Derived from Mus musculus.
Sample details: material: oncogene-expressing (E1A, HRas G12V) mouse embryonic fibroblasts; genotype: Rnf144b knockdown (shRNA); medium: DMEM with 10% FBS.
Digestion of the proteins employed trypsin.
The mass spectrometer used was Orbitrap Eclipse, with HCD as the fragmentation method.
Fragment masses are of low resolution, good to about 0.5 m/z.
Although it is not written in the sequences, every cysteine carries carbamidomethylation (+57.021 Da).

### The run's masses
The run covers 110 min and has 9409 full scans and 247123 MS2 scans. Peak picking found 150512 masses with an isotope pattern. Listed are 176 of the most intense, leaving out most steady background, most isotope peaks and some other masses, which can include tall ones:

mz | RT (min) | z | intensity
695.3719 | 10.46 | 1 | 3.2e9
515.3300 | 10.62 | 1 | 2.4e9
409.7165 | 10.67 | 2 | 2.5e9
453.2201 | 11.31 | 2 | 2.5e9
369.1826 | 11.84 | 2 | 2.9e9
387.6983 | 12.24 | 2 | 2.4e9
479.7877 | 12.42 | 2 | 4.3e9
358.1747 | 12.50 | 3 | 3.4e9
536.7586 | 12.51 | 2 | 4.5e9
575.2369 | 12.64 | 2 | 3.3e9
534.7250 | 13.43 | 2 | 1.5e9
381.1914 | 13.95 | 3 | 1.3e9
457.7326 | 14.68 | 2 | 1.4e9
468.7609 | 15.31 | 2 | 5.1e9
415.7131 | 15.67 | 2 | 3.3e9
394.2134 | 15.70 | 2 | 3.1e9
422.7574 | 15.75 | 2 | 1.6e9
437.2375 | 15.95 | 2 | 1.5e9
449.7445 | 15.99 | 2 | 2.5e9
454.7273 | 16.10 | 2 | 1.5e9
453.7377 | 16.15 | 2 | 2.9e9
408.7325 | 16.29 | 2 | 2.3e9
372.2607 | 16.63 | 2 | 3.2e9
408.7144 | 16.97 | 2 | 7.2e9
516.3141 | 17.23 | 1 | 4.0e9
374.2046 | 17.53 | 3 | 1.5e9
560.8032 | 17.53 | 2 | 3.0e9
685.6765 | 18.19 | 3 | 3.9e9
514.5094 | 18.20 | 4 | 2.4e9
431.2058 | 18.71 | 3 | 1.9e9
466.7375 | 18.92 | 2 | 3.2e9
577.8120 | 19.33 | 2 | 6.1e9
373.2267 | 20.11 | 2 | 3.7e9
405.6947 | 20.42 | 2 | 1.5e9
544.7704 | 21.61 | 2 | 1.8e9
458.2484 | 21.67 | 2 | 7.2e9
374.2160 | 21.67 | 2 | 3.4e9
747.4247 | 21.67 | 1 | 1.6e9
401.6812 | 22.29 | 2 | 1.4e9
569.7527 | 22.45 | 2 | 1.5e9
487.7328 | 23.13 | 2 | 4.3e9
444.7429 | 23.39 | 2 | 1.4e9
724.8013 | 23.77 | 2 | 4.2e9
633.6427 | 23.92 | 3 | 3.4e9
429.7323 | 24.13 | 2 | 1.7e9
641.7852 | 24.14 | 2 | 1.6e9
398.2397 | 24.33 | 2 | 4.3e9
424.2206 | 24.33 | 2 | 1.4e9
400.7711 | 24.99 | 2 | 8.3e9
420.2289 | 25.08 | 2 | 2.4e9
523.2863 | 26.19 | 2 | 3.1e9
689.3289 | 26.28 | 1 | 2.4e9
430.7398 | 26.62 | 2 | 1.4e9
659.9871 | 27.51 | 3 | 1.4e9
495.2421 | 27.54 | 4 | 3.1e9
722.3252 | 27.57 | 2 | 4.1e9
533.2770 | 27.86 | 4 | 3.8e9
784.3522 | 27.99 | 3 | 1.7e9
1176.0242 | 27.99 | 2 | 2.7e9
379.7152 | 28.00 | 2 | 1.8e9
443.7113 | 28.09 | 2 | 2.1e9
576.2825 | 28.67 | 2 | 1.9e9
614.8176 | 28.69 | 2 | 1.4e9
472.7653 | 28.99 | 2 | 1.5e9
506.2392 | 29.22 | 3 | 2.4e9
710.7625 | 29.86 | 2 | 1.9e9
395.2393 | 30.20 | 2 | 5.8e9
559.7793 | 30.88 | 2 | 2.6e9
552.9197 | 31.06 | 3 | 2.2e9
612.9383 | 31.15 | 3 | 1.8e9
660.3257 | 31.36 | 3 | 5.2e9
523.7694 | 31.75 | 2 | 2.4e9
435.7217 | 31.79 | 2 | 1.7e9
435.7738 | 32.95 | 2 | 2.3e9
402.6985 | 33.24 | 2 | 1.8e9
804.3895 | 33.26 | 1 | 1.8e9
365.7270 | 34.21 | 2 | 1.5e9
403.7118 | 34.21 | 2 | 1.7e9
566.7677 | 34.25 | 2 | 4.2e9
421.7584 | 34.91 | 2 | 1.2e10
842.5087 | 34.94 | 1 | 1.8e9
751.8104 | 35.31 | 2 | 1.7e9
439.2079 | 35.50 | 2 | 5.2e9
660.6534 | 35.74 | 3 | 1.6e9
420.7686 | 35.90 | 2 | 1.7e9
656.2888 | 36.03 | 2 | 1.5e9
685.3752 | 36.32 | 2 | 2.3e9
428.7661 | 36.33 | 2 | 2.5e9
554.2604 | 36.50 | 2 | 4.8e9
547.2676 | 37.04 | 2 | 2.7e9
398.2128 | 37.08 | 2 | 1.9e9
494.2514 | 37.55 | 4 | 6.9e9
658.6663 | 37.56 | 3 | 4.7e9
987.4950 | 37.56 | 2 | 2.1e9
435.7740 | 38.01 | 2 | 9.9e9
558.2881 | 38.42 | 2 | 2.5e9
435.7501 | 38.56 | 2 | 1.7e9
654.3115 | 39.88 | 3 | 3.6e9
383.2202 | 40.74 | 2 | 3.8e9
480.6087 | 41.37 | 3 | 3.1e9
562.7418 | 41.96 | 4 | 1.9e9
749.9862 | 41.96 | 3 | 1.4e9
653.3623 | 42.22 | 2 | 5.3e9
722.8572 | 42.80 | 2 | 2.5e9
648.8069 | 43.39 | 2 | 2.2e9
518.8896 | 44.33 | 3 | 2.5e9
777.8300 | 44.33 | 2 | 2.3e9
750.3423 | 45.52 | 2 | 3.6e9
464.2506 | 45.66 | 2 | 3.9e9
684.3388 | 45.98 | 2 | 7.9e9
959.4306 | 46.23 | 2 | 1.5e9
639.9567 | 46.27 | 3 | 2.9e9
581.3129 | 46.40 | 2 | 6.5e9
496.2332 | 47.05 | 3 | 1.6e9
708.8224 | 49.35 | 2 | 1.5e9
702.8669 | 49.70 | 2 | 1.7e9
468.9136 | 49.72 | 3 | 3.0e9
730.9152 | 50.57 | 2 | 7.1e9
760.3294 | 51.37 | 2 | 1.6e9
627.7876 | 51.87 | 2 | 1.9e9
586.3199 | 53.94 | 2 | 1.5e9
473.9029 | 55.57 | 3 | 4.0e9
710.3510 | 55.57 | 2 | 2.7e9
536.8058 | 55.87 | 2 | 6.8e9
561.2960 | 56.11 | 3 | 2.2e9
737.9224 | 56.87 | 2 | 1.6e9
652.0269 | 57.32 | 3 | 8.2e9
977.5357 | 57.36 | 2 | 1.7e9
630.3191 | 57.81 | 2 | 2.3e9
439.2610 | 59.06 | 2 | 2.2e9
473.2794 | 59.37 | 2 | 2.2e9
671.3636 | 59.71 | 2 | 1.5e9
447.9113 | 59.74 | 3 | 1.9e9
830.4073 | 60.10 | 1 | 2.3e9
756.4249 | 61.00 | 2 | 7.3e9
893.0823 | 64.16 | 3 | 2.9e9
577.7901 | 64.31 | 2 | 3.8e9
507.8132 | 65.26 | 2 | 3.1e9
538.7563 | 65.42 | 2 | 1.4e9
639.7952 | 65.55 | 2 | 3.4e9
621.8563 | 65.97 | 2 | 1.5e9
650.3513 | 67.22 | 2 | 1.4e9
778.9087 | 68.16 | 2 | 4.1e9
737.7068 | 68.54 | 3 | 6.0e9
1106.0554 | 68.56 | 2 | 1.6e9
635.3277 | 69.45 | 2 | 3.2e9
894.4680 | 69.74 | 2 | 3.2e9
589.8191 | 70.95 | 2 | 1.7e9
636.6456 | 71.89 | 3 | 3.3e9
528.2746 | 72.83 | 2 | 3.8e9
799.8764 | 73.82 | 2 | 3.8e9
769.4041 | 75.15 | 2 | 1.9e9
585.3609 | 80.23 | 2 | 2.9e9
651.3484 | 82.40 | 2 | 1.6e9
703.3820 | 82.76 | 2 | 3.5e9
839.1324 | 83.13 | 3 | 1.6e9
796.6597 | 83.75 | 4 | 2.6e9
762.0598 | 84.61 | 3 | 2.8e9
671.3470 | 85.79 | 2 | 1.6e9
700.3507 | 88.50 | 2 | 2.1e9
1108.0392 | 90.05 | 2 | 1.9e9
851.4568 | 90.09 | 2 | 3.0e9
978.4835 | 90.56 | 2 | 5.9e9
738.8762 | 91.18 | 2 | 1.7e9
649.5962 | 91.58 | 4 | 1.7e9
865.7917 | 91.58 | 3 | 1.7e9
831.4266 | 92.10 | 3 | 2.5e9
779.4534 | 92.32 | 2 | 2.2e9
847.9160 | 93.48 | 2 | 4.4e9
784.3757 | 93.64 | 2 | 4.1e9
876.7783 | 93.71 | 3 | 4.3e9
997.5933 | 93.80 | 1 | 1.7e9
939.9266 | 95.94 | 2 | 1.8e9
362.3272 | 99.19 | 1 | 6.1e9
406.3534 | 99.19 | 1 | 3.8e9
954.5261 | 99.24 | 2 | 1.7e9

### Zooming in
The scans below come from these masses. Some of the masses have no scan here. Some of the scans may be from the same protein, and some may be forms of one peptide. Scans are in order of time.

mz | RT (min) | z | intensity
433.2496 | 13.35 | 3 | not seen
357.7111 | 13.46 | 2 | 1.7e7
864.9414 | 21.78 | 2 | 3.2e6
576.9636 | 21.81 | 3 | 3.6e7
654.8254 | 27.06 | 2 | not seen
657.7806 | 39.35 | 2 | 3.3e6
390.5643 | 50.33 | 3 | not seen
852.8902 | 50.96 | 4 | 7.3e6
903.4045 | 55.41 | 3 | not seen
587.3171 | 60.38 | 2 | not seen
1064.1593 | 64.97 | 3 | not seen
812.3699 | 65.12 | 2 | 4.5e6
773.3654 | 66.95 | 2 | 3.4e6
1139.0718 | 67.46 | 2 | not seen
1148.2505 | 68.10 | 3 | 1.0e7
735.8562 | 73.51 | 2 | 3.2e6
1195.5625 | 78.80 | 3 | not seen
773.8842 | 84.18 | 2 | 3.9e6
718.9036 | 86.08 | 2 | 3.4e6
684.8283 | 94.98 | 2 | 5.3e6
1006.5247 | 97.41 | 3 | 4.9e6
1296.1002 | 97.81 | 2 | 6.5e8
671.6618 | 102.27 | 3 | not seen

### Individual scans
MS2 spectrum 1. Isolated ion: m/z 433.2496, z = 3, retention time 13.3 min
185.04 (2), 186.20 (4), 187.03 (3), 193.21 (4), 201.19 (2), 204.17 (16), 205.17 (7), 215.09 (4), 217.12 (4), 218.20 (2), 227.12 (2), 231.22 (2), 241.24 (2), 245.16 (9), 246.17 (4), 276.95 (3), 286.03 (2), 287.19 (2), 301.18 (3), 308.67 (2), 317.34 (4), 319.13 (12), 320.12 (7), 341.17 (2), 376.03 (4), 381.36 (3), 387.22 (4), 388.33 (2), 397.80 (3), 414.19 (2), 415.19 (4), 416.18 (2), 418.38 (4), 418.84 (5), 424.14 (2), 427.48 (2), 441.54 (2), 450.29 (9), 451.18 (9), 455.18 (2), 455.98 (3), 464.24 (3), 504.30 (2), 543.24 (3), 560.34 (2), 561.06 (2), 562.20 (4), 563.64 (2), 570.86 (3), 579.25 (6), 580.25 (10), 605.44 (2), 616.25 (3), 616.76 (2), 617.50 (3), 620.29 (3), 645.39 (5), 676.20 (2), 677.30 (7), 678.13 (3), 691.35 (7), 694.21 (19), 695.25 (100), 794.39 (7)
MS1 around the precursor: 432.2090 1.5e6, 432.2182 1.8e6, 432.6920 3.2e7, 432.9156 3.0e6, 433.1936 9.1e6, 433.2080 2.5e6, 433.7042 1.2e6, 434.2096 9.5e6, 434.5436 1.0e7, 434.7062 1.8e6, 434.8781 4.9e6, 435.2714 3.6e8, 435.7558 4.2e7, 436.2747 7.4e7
Assigned peaks: {"616.25": "y5", "580.25": "b5"}
Best candidate: RRPAVTPMVNR picked at isotope +1
Conf.: 80%
Next best: anything else [20%]

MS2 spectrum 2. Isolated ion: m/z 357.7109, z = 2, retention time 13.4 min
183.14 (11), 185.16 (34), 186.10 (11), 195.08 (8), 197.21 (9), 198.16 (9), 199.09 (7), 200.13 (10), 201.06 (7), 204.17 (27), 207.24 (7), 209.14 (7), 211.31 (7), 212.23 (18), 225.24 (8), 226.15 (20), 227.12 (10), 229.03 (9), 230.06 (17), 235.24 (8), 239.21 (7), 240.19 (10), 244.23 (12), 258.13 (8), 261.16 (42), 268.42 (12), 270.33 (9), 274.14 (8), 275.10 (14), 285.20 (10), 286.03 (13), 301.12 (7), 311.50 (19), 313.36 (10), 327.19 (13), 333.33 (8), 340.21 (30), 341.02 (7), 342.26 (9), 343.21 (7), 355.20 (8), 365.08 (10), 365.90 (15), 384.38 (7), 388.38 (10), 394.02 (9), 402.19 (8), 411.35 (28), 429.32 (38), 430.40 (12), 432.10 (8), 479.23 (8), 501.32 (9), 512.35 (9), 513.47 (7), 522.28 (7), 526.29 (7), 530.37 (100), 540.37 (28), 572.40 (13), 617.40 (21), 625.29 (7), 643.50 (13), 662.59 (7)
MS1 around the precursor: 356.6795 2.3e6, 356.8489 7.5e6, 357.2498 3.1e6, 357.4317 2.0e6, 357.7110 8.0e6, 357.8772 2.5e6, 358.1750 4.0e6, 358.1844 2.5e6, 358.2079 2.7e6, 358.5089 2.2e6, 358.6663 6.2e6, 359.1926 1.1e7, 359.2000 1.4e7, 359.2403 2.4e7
Assigned peaks: {"204.17": "y2 +GK", "261.16": "y3 +G", "429.32": "y5 +AP", "530.37": "y6 +T", "643.50": "y7 +L", "185.16": "b2 +AL", "512.35": "y6-18", "258.13": "a3", "430.40": "y5 iso1"}
Best candidate: ALTAPGGK
Conf.: 95%

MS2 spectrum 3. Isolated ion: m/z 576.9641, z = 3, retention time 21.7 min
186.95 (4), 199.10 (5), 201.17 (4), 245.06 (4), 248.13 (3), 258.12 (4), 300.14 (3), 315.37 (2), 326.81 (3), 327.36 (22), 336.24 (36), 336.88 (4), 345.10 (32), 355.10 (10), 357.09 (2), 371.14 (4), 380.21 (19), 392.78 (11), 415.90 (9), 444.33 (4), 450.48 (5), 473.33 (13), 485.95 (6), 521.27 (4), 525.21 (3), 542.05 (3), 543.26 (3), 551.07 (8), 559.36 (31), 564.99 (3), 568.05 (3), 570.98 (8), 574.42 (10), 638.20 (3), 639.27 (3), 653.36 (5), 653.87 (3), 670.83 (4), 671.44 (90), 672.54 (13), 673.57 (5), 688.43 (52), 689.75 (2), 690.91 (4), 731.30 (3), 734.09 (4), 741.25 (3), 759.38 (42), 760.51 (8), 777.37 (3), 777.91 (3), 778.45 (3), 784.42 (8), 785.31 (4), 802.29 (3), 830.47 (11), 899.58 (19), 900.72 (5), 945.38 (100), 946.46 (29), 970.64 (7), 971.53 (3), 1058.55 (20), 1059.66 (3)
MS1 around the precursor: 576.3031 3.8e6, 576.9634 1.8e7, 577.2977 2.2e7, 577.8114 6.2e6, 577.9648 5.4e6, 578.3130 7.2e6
Assigned peaks: {"248.13": "y2 +TK", "473.33": "y4 +KP", "574.42": "y5 +T", "671.44": "y6 +P", "336.24": "y6(2+)", "392.78": "y7(2+) +L", "899.58": "y8 +D", "450.48": "y8(2+)", "970.64": "y9 +A", "485.95": "y9(2+)", "315.37": "b3 +RSA", "444.33": "b4 +E", "559.36": "b5 +D", "688.43": "b6 +E", "759.38": "b7 +A", "380.21": "b7(2+)", "830.47": "b8 +A", "415.90": "b8(2+)", "945.38": "b9 +D", "1058.55": "b10 +L", "327.36": "y3-18 or y6-18(2+)", "345.10": "y3 or b6(2+)", "672.54": "y6 iso1", "760.51": "b7 iso1", "900.72": "y8 iso1", "946.46": "b9 iso1", "971.53": "y9 iso1", "1059.66": "b10 iso1"}
Best candidate: RSAEDEAADLPTKPTK
Conf.: 99%

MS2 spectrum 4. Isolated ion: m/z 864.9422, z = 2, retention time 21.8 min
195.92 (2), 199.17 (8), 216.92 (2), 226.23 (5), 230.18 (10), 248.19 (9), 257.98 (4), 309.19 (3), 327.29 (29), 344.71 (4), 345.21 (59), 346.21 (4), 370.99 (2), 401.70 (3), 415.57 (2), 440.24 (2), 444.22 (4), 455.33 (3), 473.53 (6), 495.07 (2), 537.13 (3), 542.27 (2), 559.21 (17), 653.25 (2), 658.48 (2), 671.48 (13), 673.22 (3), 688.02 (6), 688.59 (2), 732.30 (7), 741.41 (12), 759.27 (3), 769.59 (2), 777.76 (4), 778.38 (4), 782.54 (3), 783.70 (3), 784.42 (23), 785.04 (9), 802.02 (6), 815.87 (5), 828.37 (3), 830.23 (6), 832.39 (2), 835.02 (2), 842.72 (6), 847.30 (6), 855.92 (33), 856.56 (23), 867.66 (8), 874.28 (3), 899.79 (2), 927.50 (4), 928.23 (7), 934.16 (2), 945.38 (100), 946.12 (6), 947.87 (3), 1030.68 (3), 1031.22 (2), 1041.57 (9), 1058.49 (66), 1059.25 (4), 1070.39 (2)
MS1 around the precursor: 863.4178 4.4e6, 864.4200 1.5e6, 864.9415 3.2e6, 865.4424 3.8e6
Same neutral mass as scan 3, at another charge and at about the same time. The peaks in common include scan 3's b4, b5, b7, b8, b9, b10, y2 and y6.
Assigned peaks: {"248.19": "y2 +TK", "345.21": "y3 +P", "671.48": "y6 +PTK", "784.42": "y7 +L", "1041.57": "y10 +AAD", "444.22": "b4", "559.21": "b5 +D", "759.27": "b7 +EA", "830.23": "b8 +A", "945.38": "b9 +D", "1058.49": "b10 +L", "230.18": "y2-18", "327.29": "y3-18", "455.33": "y4-18", "226.23": "b2-18", "542.27": "b5-17", "741.41": "b7-18 or b14(2+)", "855.92": "parent-18(2+)"}
Best candidate: RSAEDEAADLPTKPTK
Conf.: 99%

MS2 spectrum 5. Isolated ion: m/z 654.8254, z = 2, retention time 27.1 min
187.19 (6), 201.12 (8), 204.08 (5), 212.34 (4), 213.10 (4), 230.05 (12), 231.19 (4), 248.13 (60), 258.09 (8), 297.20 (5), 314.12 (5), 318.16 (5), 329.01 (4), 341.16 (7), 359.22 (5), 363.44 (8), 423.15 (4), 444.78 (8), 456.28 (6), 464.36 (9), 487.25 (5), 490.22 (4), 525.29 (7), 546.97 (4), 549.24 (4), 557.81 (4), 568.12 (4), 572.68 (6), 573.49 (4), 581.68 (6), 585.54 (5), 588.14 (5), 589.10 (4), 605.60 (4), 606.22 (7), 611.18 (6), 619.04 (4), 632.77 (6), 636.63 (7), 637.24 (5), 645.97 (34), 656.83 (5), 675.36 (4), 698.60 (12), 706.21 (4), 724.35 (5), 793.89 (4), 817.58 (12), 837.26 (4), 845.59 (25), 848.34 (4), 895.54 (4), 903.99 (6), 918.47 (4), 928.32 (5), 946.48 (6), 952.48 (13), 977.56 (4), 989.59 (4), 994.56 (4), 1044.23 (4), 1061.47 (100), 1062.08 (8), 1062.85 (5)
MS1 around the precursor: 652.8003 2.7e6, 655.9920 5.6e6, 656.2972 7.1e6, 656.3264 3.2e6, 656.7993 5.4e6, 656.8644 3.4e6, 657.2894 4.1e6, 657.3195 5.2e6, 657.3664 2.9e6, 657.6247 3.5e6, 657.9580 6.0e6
Assigned peaks: {"248.13": "y2 +TK", "363.44": "y3 +D", "464.36": "y4 +T", "724.35": "y6 +LF", "341.16": "b3 +PSR", "456.28": "b4 +D", "698.60": "b6 +EL", "845.59": "b7 +F", "946.48": "b8 +T", "1061.47": "b9 +D", "230.05": "y2-18", "817.58": "a7", "645.97": "parent-18(2+)"}
Best candidate: PSRDELFTDTK
Conf.: 99%

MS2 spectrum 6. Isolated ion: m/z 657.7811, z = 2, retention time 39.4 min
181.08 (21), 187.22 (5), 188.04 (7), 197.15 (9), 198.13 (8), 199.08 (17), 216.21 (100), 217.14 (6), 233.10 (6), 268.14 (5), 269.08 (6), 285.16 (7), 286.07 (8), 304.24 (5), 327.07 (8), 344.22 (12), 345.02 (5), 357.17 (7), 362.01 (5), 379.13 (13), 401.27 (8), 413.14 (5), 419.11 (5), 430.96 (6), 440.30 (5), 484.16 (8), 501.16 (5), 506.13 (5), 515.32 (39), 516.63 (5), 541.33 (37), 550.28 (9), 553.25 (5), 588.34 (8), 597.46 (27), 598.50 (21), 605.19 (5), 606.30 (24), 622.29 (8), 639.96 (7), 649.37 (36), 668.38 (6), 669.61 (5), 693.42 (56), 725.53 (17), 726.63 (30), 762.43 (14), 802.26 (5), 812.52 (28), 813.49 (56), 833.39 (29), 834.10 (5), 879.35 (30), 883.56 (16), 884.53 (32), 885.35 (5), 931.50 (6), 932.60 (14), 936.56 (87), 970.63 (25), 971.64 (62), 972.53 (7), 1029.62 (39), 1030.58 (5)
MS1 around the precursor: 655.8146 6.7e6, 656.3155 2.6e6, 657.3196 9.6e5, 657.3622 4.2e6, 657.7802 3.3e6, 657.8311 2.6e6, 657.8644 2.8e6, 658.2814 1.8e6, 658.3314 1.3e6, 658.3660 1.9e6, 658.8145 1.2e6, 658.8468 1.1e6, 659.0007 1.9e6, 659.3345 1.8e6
Assigned peaks: {"553.25": "y5", "1029.62": "y11", "515.32": "y11(2+)", "199.08": "b2 +(-17.03)-QS", "286.07": "b3 +S", "501.16": "b6 +GAS", "588.34": "b7 +S", "762.43": "b9 +SS", "883.56": "y9-18", "181.08": "b2-18", "268.14": "b3-18", "269.08": "b3-17", "484.16": "b6-17", "1030.58": "y11 iso1"}
Best candidate: (-17.03)-QSSGASSSSFSSGR
Conf.: 98%

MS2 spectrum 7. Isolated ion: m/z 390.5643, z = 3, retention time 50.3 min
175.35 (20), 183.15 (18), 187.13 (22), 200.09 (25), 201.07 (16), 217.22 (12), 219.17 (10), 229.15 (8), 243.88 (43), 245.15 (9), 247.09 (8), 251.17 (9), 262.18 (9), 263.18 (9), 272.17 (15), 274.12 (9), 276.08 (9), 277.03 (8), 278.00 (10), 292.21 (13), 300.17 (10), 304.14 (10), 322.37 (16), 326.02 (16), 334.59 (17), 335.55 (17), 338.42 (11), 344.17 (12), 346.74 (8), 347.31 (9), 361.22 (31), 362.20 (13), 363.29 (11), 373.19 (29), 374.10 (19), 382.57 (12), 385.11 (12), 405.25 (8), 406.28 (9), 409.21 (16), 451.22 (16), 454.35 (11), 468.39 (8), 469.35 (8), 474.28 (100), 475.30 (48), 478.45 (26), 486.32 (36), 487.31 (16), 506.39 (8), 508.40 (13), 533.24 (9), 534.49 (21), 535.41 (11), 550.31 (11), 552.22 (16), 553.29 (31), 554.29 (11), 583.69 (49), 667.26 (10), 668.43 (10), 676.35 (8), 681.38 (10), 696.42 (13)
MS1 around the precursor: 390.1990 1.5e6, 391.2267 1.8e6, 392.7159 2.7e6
Assigned peaks: {"361.22": "y2 +WR", "474.28": "y3 +L", "478.45": "y7(2+)", "486.32": "b4", "243.88": "b4(2+)", "292.21": "b5(2+) +P", "696.42": "b6 +I", "405.25": "b7(2+) +L", "344.17": "y2-17"}
Best candidate: TIRDPILWR
Conf.: 99%

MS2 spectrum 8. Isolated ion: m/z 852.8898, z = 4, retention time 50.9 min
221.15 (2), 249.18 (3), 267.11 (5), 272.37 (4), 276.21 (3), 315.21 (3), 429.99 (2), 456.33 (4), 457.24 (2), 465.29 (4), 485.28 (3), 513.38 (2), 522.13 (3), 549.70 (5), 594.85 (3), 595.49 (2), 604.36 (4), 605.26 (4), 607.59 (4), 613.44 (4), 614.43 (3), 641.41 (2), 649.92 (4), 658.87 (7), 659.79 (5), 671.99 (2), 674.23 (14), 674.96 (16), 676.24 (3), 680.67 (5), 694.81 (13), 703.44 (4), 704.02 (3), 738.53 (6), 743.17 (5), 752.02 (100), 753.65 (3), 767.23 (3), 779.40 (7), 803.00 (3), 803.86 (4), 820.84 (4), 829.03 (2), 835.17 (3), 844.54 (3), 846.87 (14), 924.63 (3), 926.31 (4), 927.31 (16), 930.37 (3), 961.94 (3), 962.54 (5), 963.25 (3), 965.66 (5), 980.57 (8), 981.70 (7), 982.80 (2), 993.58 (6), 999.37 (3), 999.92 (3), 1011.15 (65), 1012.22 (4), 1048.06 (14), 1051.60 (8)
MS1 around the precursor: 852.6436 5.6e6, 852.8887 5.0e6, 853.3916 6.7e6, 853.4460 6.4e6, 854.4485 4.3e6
Assigned peaks: {"513.38": "y4", "980.57": "y9", "1051.60": "y10 +A", "803.00": "y16(2+)", "846.87": "y17(2+) +S", "961.94": "y19(2+) +AC", "674.23": "y20(3+) +P", "267.11": "b2 +EH"}
Best candidate: EHYLRDDIGCGAPACSACGGAHAGPALELQPR picked at isotope +2
Conf.: 90%
Next best: EHYLRDDIGCGAPACSACGGAHAGPALELQ(+0.98)PR picked at isotope +1 [10%]

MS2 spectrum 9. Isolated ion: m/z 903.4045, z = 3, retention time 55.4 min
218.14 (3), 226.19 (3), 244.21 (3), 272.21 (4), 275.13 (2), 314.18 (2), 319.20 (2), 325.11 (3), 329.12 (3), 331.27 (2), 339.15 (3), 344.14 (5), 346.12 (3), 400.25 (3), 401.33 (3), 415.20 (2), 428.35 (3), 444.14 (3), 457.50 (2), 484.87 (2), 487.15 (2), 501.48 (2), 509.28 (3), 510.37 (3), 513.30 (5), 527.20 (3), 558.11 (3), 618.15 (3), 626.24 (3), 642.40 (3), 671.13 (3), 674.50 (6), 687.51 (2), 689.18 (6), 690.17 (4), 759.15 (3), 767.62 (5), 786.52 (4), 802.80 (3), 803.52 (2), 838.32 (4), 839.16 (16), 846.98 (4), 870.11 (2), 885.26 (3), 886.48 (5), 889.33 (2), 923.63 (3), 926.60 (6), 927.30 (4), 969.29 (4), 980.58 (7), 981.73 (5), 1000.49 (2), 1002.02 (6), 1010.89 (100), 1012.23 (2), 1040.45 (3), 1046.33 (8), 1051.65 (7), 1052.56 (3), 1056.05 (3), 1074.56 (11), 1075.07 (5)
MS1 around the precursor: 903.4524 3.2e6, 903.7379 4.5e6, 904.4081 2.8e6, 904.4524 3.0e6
Assigned peaks: {"272.21": "y2 +PR", "400.25": "y3 +Q", "513.30": "y4 +L", "642.40": "y5 +E", "923.63": "y8 +PAL", "980.58": "y9 +G", "1051.65": "y10 +A", "926.60": "y18(2+)", "1010.89": "y20(2+) +PA", "1046.33": "y21(2+) +A", "1074.56": "y22(2+) +G", "344.14": "b3 +DDI", "981.73": "y9 iso1", "1052.56": "y10 iso1"}
Best candidate: DDIGCGAPACSACGGAHAGPALELQPR
Conf.: 99%

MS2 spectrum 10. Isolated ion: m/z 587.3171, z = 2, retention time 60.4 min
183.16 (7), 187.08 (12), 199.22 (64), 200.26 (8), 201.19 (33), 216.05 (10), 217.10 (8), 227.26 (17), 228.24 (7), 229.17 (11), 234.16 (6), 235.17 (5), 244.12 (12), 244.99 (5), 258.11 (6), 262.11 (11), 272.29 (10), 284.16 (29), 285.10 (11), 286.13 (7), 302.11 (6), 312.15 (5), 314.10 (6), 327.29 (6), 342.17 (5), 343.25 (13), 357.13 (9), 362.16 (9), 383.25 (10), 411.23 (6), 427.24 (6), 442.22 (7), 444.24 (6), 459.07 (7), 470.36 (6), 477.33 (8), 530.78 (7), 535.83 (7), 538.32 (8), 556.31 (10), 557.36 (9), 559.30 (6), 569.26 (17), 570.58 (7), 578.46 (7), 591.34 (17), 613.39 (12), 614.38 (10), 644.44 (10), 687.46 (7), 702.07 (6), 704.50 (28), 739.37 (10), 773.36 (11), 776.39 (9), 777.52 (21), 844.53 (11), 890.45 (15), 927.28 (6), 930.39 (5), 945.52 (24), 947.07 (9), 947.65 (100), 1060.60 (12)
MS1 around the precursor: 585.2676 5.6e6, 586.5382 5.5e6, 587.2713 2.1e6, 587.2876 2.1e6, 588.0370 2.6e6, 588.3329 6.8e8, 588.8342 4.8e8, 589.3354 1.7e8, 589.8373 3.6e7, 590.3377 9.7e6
Assigned peaks: {"362.16": "y3 +SQK", "477.33": "y4 +D", "591.34": "y5 +N", "704.50": "y6 +L", "890.45": "y7 +W", "947.65": "y8 +G", "1060.60": "y9 +I", "530.78": "y9(2+)", "227.26": "b2 +LI", "284.16": "b3 +G", "470.36": "b4 +W", "258.11": "y2-17", "687.46": "y6-17", "930.39": "y8-17", "199.22": "a2", "578.46": "parent-18(2+)"}
Best candidate: LIGWLNDSQK
Conf.: 99%

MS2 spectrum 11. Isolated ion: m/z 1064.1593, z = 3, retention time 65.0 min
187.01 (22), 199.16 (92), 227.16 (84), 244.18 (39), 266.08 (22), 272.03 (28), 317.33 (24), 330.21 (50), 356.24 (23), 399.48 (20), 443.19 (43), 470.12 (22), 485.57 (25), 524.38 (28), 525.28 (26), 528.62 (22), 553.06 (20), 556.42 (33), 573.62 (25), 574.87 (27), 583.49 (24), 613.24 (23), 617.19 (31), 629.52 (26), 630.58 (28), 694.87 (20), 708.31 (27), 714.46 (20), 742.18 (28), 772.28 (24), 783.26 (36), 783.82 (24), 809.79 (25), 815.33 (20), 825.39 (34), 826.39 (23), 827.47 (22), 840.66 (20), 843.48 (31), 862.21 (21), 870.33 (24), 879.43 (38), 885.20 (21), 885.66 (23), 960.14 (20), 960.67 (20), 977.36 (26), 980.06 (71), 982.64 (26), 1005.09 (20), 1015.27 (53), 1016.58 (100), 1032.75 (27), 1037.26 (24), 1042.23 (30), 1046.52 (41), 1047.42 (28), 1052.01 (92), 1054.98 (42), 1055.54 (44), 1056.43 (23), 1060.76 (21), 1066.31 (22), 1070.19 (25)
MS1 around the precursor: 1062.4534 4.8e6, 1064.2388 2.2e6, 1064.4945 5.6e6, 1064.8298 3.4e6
Assigned peaks: {"317.33": "y3 +AVK", "879.43": "y8", "1016.58": "y9 +H", "977.36": "y18(2+)", "1042.23": "y19(2+) +E", "227.16": "b2 +LI", "356.24": "b3 +E", "556.42": "b5 +EA", "843.48": "b7 +WT", "199.16": "a2", "714.46": "a6"}
Best candidate: LIEEAWTPPAEGEHSLEGEVHCSAEDAVK
Conf.: 90%

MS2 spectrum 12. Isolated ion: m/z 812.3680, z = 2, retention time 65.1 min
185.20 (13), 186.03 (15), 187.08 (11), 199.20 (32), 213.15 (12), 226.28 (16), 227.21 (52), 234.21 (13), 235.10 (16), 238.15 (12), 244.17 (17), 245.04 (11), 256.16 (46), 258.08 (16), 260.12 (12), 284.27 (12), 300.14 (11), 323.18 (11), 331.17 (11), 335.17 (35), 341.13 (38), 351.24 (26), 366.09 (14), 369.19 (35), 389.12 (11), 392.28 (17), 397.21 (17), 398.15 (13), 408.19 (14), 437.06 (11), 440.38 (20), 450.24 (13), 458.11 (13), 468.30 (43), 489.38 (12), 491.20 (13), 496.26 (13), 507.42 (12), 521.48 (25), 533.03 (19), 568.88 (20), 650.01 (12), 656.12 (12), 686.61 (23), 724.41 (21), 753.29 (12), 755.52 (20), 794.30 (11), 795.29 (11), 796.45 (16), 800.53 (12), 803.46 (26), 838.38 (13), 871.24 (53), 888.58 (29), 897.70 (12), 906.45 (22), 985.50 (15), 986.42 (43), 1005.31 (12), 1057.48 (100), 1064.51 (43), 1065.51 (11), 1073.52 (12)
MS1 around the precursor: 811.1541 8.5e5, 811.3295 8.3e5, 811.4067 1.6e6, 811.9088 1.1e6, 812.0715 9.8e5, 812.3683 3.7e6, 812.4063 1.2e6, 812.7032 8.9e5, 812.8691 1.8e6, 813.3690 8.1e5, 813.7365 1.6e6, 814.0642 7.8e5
Assigned peaks: {"335.17": "y2 +CR", "450.24": "y3 +D", "724.41": "y6 +GCG", "871.24": "y7 +F", "986.42": "y8 +D", "1057.48": "y9 +A", "256.16": "b3 +PAS", "369.19": "b4 +L", "468.30": "b5 +V", "238.15": "b3-18", "351.24": "b4-18", "440.38": "a5", "803.46": "parent-18(2+)"}
Best candidate: PASLVVADFGCGDCR
Conf.: 99%

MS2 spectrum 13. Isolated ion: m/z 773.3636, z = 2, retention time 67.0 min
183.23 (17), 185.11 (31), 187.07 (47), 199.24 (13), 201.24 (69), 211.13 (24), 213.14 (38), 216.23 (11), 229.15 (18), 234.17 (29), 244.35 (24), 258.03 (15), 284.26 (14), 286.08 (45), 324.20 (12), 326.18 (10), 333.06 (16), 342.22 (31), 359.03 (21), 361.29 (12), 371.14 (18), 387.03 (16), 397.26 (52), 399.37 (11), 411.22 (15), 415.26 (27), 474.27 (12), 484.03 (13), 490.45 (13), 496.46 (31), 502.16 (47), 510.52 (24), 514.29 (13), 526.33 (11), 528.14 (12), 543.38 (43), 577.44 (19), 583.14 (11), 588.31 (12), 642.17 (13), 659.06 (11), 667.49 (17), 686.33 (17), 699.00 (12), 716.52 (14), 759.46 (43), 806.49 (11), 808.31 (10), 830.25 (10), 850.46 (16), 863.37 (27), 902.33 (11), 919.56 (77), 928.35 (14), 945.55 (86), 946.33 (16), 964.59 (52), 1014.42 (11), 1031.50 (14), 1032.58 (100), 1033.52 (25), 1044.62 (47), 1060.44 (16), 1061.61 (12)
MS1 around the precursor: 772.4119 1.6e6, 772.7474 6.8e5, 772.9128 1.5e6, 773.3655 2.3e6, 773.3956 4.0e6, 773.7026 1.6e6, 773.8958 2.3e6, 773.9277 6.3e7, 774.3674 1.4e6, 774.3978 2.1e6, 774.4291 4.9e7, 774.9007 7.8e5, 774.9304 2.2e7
Assigned peaks: {"361.29": "y3 +VSR", "490.45": "y4 +E", "716.52": "y6 +LL", "945.55": "y8 +NN(+0.98)", "1044.62": "y9 +V", "667.49": "y11(2+) +EC", "213.14": "b2 +DP", "342.22": "b3 +E", "502.16": "b4 +C", "830.25": "b7 +VNN(+0.98)", "324.20": "b3-18", "185.11": "a2", "474.27": "a4"}
Best candidate: DPECVNN(+0.98)LLEVSR
Conf.: 80%
Next best: DPECVN(+0.98)NLLEVSR [20%]

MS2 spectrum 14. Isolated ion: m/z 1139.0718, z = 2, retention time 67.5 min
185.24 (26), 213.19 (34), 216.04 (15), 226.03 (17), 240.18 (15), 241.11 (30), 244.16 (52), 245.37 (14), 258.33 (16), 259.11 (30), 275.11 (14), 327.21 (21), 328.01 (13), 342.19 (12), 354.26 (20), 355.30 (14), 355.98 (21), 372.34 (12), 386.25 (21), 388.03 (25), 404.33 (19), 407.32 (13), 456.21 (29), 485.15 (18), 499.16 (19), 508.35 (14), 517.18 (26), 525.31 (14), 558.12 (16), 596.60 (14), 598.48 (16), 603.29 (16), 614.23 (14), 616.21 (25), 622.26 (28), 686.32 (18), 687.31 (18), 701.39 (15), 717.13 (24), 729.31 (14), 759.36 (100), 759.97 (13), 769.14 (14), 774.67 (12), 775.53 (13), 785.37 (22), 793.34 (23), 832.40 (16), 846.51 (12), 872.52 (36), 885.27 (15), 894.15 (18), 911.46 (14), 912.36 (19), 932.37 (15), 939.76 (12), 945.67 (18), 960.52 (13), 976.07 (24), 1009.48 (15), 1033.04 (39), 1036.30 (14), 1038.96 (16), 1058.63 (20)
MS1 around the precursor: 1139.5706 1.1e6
Assigned peaks: {"275.11": "y2 +QK", "404.33": "y3 +E", "622.26": "y5 +AF", "759.36": "y6 +H", "872.52": "y7 +I", "1009.48": "y8 +H", "976.07": "y16(2+)", "1033.04": "y17(2+) +N", "213.19": "b2 +LV", "327.21": "b3 +N", "456.21": "b4 +E", "616.21": "b5 +C", "729.31": "b6 +L", "1058.63": "b9 +AEE", "386.25": "y3-18", "912.36": "b8-17", "185.24": "a2", "701.39": "a6", "911.46": "b8-18 or y15(2+)"}
Best candidate: LVNECLAEELPHIHAFEQK
Conf.: 99%

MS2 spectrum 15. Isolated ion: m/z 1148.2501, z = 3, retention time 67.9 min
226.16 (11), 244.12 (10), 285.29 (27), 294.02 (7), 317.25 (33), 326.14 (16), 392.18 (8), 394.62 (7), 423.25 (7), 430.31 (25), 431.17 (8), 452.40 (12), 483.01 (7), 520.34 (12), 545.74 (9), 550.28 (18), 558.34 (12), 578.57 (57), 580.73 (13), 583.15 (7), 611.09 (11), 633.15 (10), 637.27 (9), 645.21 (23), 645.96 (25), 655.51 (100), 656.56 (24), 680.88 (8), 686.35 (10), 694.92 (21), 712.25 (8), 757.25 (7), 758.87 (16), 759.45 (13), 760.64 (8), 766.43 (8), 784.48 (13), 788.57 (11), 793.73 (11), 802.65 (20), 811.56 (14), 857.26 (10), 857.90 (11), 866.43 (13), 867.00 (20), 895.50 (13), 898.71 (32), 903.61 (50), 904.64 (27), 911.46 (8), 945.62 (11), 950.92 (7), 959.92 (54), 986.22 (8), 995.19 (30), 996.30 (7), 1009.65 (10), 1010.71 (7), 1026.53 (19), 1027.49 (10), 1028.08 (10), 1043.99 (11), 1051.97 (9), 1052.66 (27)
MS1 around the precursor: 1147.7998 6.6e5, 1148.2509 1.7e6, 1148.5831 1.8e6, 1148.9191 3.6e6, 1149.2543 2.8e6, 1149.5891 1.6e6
Assigned peaks: {"317.25": "y3 +GLK", "430.31": "y4 +L", "558.34": "y5 +Q", "655.51": "y6 +P", "784.48": "y7 +E", "898.71": "y8 +N", "1026.53": "y9 +Q", "1028.08": "y19(2+)", "285.29": "b2 +RK", "788.57": "b7", "903.61": "b8 +D", "452.40": "b8(2+)", "694.92": "b12(2+)", "802.65": "b14(2+) +QS", "866.43": "b15(2+) +Q", "959.92": "b17(2+) +GE", "995.19": "b18(2+) +A", "766.43": "y7-18", "911.46": "y17-18(2+)", "986.22": "b18-18(2+)", "431.17": "y4 iso1", "656.56": "y6 iso1", "904.64": "b8 iso1", "1027.49": "y9 iso1"}
Best candidate: RKPPVPLDWAEVQSQGEANADQQNEPQLGLK
Conf.: 99%

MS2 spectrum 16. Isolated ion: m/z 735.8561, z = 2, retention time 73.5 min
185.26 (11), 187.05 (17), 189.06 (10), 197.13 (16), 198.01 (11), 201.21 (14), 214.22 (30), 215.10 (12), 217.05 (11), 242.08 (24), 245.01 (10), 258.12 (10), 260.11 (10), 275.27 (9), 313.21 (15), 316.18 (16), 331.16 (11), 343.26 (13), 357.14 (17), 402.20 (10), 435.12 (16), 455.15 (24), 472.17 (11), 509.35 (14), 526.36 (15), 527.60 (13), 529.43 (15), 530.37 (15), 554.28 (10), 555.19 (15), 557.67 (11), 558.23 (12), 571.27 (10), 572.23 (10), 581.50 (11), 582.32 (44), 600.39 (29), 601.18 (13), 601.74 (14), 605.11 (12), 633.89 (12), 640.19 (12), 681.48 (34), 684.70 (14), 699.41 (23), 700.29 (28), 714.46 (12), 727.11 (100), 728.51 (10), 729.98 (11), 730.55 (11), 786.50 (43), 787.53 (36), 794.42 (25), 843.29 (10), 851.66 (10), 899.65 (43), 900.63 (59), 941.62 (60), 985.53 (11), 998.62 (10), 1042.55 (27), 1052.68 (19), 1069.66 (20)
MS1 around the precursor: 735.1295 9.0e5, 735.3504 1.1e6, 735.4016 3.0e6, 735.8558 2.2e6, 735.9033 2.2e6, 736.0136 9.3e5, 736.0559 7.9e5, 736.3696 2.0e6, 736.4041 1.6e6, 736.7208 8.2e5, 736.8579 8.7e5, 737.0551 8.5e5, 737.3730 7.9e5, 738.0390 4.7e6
Assigned peaks: {"275.27": "y2 +QK", "582.32": "y4 +FC", "681.48": "y5 +V", "794.42": "y6 +L", "941.62": "y7 +F", "1069.66": "y8 +Q", "260.11": "b3 +GDS", "331.16": "b4 +A", "402.20": "b5 +A", "530.37": "b6 +Q", "242.08": "b3-18", "313.21": "b4-18", "727.11": "parent-18(2+)"}
Best candidate: GDSAAQFLVFCQK
Conf.: 99%

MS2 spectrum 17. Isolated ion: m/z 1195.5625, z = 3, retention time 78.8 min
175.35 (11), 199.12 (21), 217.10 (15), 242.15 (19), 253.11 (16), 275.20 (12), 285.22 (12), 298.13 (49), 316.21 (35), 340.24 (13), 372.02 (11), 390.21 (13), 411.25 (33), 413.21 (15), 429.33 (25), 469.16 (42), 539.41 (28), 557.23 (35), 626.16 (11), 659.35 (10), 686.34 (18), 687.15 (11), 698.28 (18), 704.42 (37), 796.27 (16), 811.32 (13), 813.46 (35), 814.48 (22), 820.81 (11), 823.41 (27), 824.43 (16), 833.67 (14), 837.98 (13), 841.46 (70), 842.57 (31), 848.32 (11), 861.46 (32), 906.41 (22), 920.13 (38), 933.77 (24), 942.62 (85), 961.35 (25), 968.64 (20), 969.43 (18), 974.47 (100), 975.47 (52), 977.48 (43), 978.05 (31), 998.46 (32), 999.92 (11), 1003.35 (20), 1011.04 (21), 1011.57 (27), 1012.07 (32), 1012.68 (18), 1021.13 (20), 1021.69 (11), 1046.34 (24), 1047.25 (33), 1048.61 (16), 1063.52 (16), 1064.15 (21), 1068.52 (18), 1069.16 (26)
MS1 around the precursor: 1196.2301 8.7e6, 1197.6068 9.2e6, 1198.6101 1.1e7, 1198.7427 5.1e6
Assigned peaks: {"469.16": "y3 +FFR", "974.47": "y7", "942.62": "y15(2+)", "1011.04": "y16(2+) +H", "698.28": "y17(3+) +A", "217.10": "b2 +ES", "316.21": "b3 +V", "429.33": "b4 +L", "557.23": "b5 +Q", "704.42": "b6 +F", "841.46": "b7 +H", "920.13": "b16(2+)", "977.48": "b17(2+) +D", "1021.13": "b18(2+) +S", "199.12": "b2-18", "298.13": "b3-18", "411.25": "b4-18", "686.34": "b6-18", "823.41": "b7-18", "1048.61": "b9-18", "968.64": "b17-18(2+)", "1012.07": "b18-18(2+)", "1068.52": "b19-18(2+)", "842.57": "b7 iso1", "975.47": "y7 iso1"}
Best candidate: ESVLQFHPQANIEAHHDSIMNPDYNVEFFR
Conf.: 99%

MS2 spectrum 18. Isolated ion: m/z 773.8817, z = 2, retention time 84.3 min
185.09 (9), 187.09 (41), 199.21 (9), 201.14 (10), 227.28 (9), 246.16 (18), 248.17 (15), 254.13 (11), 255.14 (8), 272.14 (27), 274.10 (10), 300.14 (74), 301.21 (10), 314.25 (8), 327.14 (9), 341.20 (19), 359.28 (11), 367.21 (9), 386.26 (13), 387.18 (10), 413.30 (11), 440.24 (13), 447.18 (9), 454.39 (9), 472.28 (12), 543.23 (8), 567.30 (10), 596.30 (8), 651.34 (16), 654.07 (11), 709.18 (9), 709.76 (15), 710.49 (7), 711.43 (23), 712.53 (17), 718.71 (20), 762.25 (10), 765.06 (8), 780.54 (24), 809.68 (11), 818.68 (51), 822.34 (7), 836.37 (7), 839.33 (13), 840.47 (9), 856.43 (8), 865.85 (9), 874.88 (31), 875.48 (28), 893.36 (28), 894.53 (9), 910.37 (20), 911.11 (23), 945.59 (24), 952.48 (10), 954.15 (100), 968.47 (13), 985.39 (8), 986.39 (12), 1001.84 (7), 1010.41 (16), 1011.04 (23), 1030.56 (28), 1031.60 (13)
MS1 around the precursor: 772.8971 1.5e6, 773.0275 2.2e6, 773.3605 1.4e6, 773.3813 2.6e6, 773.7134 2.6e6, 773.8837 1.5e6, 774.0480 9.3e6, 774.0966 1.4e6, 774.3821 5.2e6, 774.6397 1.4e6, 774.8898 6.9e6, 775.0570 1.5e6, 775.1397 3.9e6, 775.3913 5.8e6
Assigned peaks: -
Best candidate: not identified

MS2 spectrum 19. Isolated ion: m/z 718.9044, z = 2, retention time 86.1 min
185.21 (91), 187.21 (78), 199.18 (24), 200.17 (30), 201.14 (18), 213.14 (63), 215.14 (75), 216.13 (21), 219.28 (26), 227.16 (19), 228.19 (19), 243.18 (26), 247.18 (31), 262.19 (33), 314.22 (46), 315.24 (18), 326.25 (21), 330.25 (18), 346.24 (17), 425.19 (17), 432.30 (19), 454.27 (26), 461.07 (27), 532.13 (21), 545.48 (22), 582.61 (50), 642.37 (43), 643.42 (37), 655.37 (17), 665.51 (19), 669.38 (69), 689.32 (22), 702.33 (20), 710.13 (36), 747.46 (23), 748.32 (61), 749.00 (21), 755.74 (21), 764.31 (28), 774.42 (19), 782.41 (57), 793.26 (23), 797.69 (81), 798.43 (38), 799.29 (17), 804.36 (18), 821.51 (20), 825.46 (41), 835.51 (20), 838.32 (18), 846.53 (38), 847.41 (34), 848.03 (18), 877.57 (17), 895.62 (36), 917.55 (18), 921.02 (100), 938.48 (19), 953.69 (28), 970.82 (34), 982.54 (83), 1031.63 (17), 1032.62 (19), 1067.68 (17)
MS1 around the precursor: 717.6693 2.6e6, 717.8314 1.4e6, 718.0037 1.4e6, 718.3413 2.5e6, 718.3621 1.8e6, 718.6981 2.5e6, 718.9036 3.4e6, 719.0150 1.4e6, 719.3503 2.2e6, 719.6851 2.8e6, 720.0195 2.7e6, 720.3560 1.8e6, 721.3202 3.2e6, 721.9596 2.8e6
Assigned peaks: {"454.27": "y4", "669.38": "y6 +SQ", "782.41": "y7 +L", "895.62": "y8 +L", "982.54": "y9 +S", "213.14": "b2 +VI", "326.25": "b3 +L", "655.37": "b6 +ESL", "185.21": "a2", "710.13": "parent-18(2+)"}
Best candidate: VILESLLSQYSGK
Conf.: 99%

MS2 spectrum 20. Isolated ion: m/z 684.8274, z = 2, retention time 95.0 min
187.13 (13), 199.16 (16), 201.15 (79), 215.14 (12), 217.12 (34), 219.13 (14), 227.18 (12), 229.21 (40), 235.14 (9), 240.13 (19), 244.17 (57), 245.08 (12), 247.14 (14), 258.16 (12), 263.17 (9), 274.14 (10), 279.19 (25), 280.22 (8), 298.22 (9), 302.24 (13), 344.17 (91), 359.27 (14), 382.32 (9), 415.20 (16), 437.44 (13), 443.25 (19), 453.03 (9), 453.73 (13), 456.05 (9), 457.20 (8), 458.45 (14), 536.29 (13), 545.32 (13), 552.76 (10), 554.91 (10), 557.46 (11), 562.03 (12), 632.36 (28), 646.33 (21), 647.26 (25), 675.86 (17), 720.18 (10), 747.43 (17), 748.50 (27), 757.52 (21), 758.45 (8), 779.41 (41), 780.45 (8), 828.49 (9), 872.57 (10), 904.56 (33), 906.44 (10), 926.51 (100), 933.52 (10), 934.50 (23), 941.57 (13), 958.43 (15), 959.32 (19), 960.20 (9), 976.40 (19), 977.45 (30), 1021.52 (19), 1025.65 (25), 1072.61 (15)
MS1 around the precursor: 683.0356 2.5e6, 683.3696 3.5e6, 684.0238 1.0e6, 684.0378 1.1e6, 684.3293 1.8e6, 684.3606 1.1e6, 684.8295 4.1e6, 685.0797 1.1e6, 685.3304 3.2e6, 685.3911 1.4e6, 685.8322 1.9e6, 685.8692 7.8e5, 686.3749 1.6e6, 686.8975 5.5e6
Assigned peaks: {"244.17": "y2 +PK", "359.27": "y3 +D", "545.32": "y4 +W", "632.36": "y5 +S", "779.41": "y6 +F", "926.51": "y7 +F", "1025.65": "y8 +V", "229.21": "b2 +DL", "344.17": "b3 +D", "443.25": "b4 +V", "227.18": "y2-17", "201.15": "a2", "415.20": "a4", "675.86": "parent-18(2+)", "780.45": "y6 iso1"}
Best candidate: DLDVFFSWDPK
Conf.: 99%

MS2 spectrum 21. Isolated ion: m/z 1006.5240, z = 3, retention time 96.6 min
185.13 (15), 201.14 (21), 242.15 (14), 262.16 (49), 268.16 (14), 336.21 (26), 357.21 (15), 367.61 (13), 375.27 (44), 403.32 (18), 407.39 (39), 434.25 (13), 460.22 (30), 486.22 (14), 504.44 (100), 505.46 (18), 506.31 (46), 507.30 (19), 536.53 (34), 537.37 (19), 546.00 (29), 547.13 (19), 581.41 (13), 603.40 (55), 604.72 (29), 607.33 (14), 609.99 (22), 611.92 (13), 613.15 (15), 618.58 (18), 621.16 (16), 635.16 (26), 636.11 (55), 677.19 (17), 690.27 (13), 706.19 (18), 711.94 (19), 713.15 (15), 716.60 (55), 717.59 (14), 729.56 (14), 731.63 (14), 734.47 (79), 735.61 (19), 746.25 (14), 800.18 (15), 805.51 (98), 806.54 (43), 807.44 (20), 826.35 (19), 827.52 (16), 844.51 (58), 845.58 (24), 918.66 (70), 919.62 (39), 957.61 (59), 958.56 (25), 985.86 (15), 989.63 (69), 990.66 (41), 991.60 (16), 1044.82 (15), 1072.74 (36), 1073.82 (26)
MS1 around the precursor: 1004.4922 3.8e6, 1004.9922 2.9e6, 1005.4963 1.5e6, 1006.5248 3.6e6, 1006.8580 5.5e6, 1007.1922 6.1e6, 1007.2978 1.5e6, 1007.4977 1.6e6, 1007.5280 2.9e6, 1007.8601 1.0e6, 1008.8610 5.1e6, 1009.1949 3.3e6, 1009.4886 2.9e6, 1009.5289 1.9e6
Assigned peaks: {"262.16": "y2 +SR", "375.27": "y3 +I", "504.44": "y4 +E", "603.40": "y5 +V", "716.60": "y6 +L", "844.51": "y7 +Q", "957.61": "y8 +L", "336.21": "b3 +VVH", "407.39": "b4 +A", "506.31": "b5 +V", "734.47": "b7 +EV", "805.51": "b8 +A", "403.32": "b8(2+)", "918.66": "b9 +L", "989.63": "b10 +A", "546.00": "b11(2+) +T", "711.94": "b14(2+) +FNA", "505.46": "y4 iso1", "507.30": "b5 iso1", "717.59": "y6 iso1", "735.61": "b7 iso1", "806.54": "b8 iso1", "845.58": "y7 iso1", "919.62": "b9 iso1", "958.56": "y8 iso1", "990.66": "b10 iso1"}
Best candidate: VVHAVEVALATFNAESN(+0.98)GSYLQLVEISR
Conf.: 80%
Next best: VVHAVEVALATFN(+0.98)AESNGSYLQLVEISR [10%]

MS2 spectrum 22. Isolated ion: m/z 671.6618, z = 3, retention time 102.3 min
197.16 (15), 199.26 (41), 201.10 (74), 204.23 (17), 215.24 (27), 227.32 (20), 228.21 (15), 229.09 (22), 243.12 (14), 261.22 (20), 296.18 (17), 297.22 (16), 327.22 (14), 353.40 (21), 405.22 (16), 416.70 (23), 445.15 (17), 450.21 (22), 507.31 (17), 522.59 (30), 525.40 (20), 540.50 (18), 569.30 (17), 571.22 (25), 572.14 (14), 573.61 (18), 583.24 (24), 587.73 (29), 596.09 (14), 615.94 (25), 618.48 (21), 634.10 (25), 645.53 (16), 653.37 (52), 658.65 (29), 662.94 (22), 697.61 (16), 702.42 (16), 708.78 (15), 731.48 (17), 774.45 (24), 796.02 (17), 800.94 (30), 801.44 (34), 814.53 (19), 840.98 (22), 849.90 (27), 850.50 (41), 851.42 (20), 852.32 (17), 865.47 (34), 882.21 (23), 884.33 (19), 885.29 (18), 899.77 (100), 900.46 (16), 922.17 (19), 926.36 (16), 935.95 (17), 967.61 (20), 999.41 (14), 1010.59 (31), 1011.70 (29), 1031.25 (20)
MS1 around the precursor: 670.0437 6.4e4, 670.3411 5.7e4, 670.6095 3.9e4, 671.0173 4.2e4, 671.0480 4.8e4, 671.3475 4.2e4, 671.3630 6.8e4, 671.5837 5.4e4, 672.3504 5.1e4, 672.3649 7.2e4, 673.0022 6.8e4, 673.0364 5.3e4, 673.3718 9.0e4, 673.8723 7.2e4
Assigned peaks: -
Best candidate: unassigned

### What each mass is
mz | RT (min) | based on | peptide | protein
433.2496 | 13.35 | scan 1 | RRPAVTPMVNR picked at isotope +1 (uncertain) | Usp8, if the peptide is right
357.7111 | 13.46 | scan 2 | ALTAPGGK | Dis3
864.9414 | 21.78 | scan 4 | RSAEDEAADLPTKPTK | Pcnp
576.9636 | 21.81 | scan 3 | RSAEDEAADLPTKPTK | Pcnp
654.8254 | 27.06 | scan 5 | PSRDELFTDTK | Cpt2
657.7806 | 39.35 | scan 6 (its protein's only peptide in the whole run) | (-17.03)-QSSGASSSSFSSGR | D1Pas1 (rests on one peptide)
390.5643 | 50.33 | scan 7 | TIRDPILWR | Fbxo4
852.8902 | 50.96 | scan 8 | EHYLRDDIGCGAPACSACGGAHAGPALELQPR picked at isotope +2 | Dis3
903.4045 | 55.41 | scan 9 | DDIGCGAPACSACGGAHAGPALELQPR | Dis3
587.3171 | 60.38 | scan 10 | LIGWLNDSQK | Ltn1
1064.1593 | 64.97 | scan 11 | LIEEAWTPPAEGEHSLEGEVHCSAEDAVK | Naa25
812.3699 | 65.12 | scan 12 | PASLVVADFGCGDCR | Rrp8
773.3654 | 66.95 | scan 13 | DPECVNN(+0.98)LLEVSR (site uncertain) | Ctsa
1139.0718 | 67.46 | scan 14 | LVNECLAEELPHIHAFEQK | Bola2
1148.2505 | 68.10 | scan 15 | RKPPVPLDWAEVQSQGEANADQQNEPQLGLK | Uba2
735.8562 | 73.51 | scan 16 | GDSAAQFLVFCQK | Nsd2
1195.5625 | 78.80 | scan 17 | ESVLQFHPQANIEAHHDSIMNPDYNVEFFR | Uba2
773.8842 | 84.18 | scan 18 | unlabelled | -
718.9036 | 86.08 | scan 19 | VILESLLSQYSGK | Zzef1
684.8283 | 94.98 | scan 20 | DLDVFFSWDPK | Naa25
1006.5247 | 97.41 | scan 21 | VVHAVEVALATFNAESN(+0.98)GSYLQLVEISR (site uncertain) | AHSG of Bos taurus, a contaminant
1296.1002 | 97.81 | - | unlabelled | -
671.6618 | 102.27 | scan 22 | unlabelled | -

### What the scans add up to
- Scans 2, 8 and 9: 3 peptides of Exosome complex exonuclease RRP44 (Dis3, Q9CSH3). These scans cover residues 22-53 and 945-952 of its 958 residues.
- Scans 11 and 20: 2 peptides of N-alpha-acetyltransferase 25, NatB auxiliary subunit (Naa25, Q8BWZ3). These scans cover residues 276-304 and 657-667 of its 972 residues.
- Scans 15 and 17: 2 peptides of SUMO-activating enzyme subunit 2 (Uba2, Q9Z1F9). These scans cover residues 78-107 and 276-306 of its 638 residues.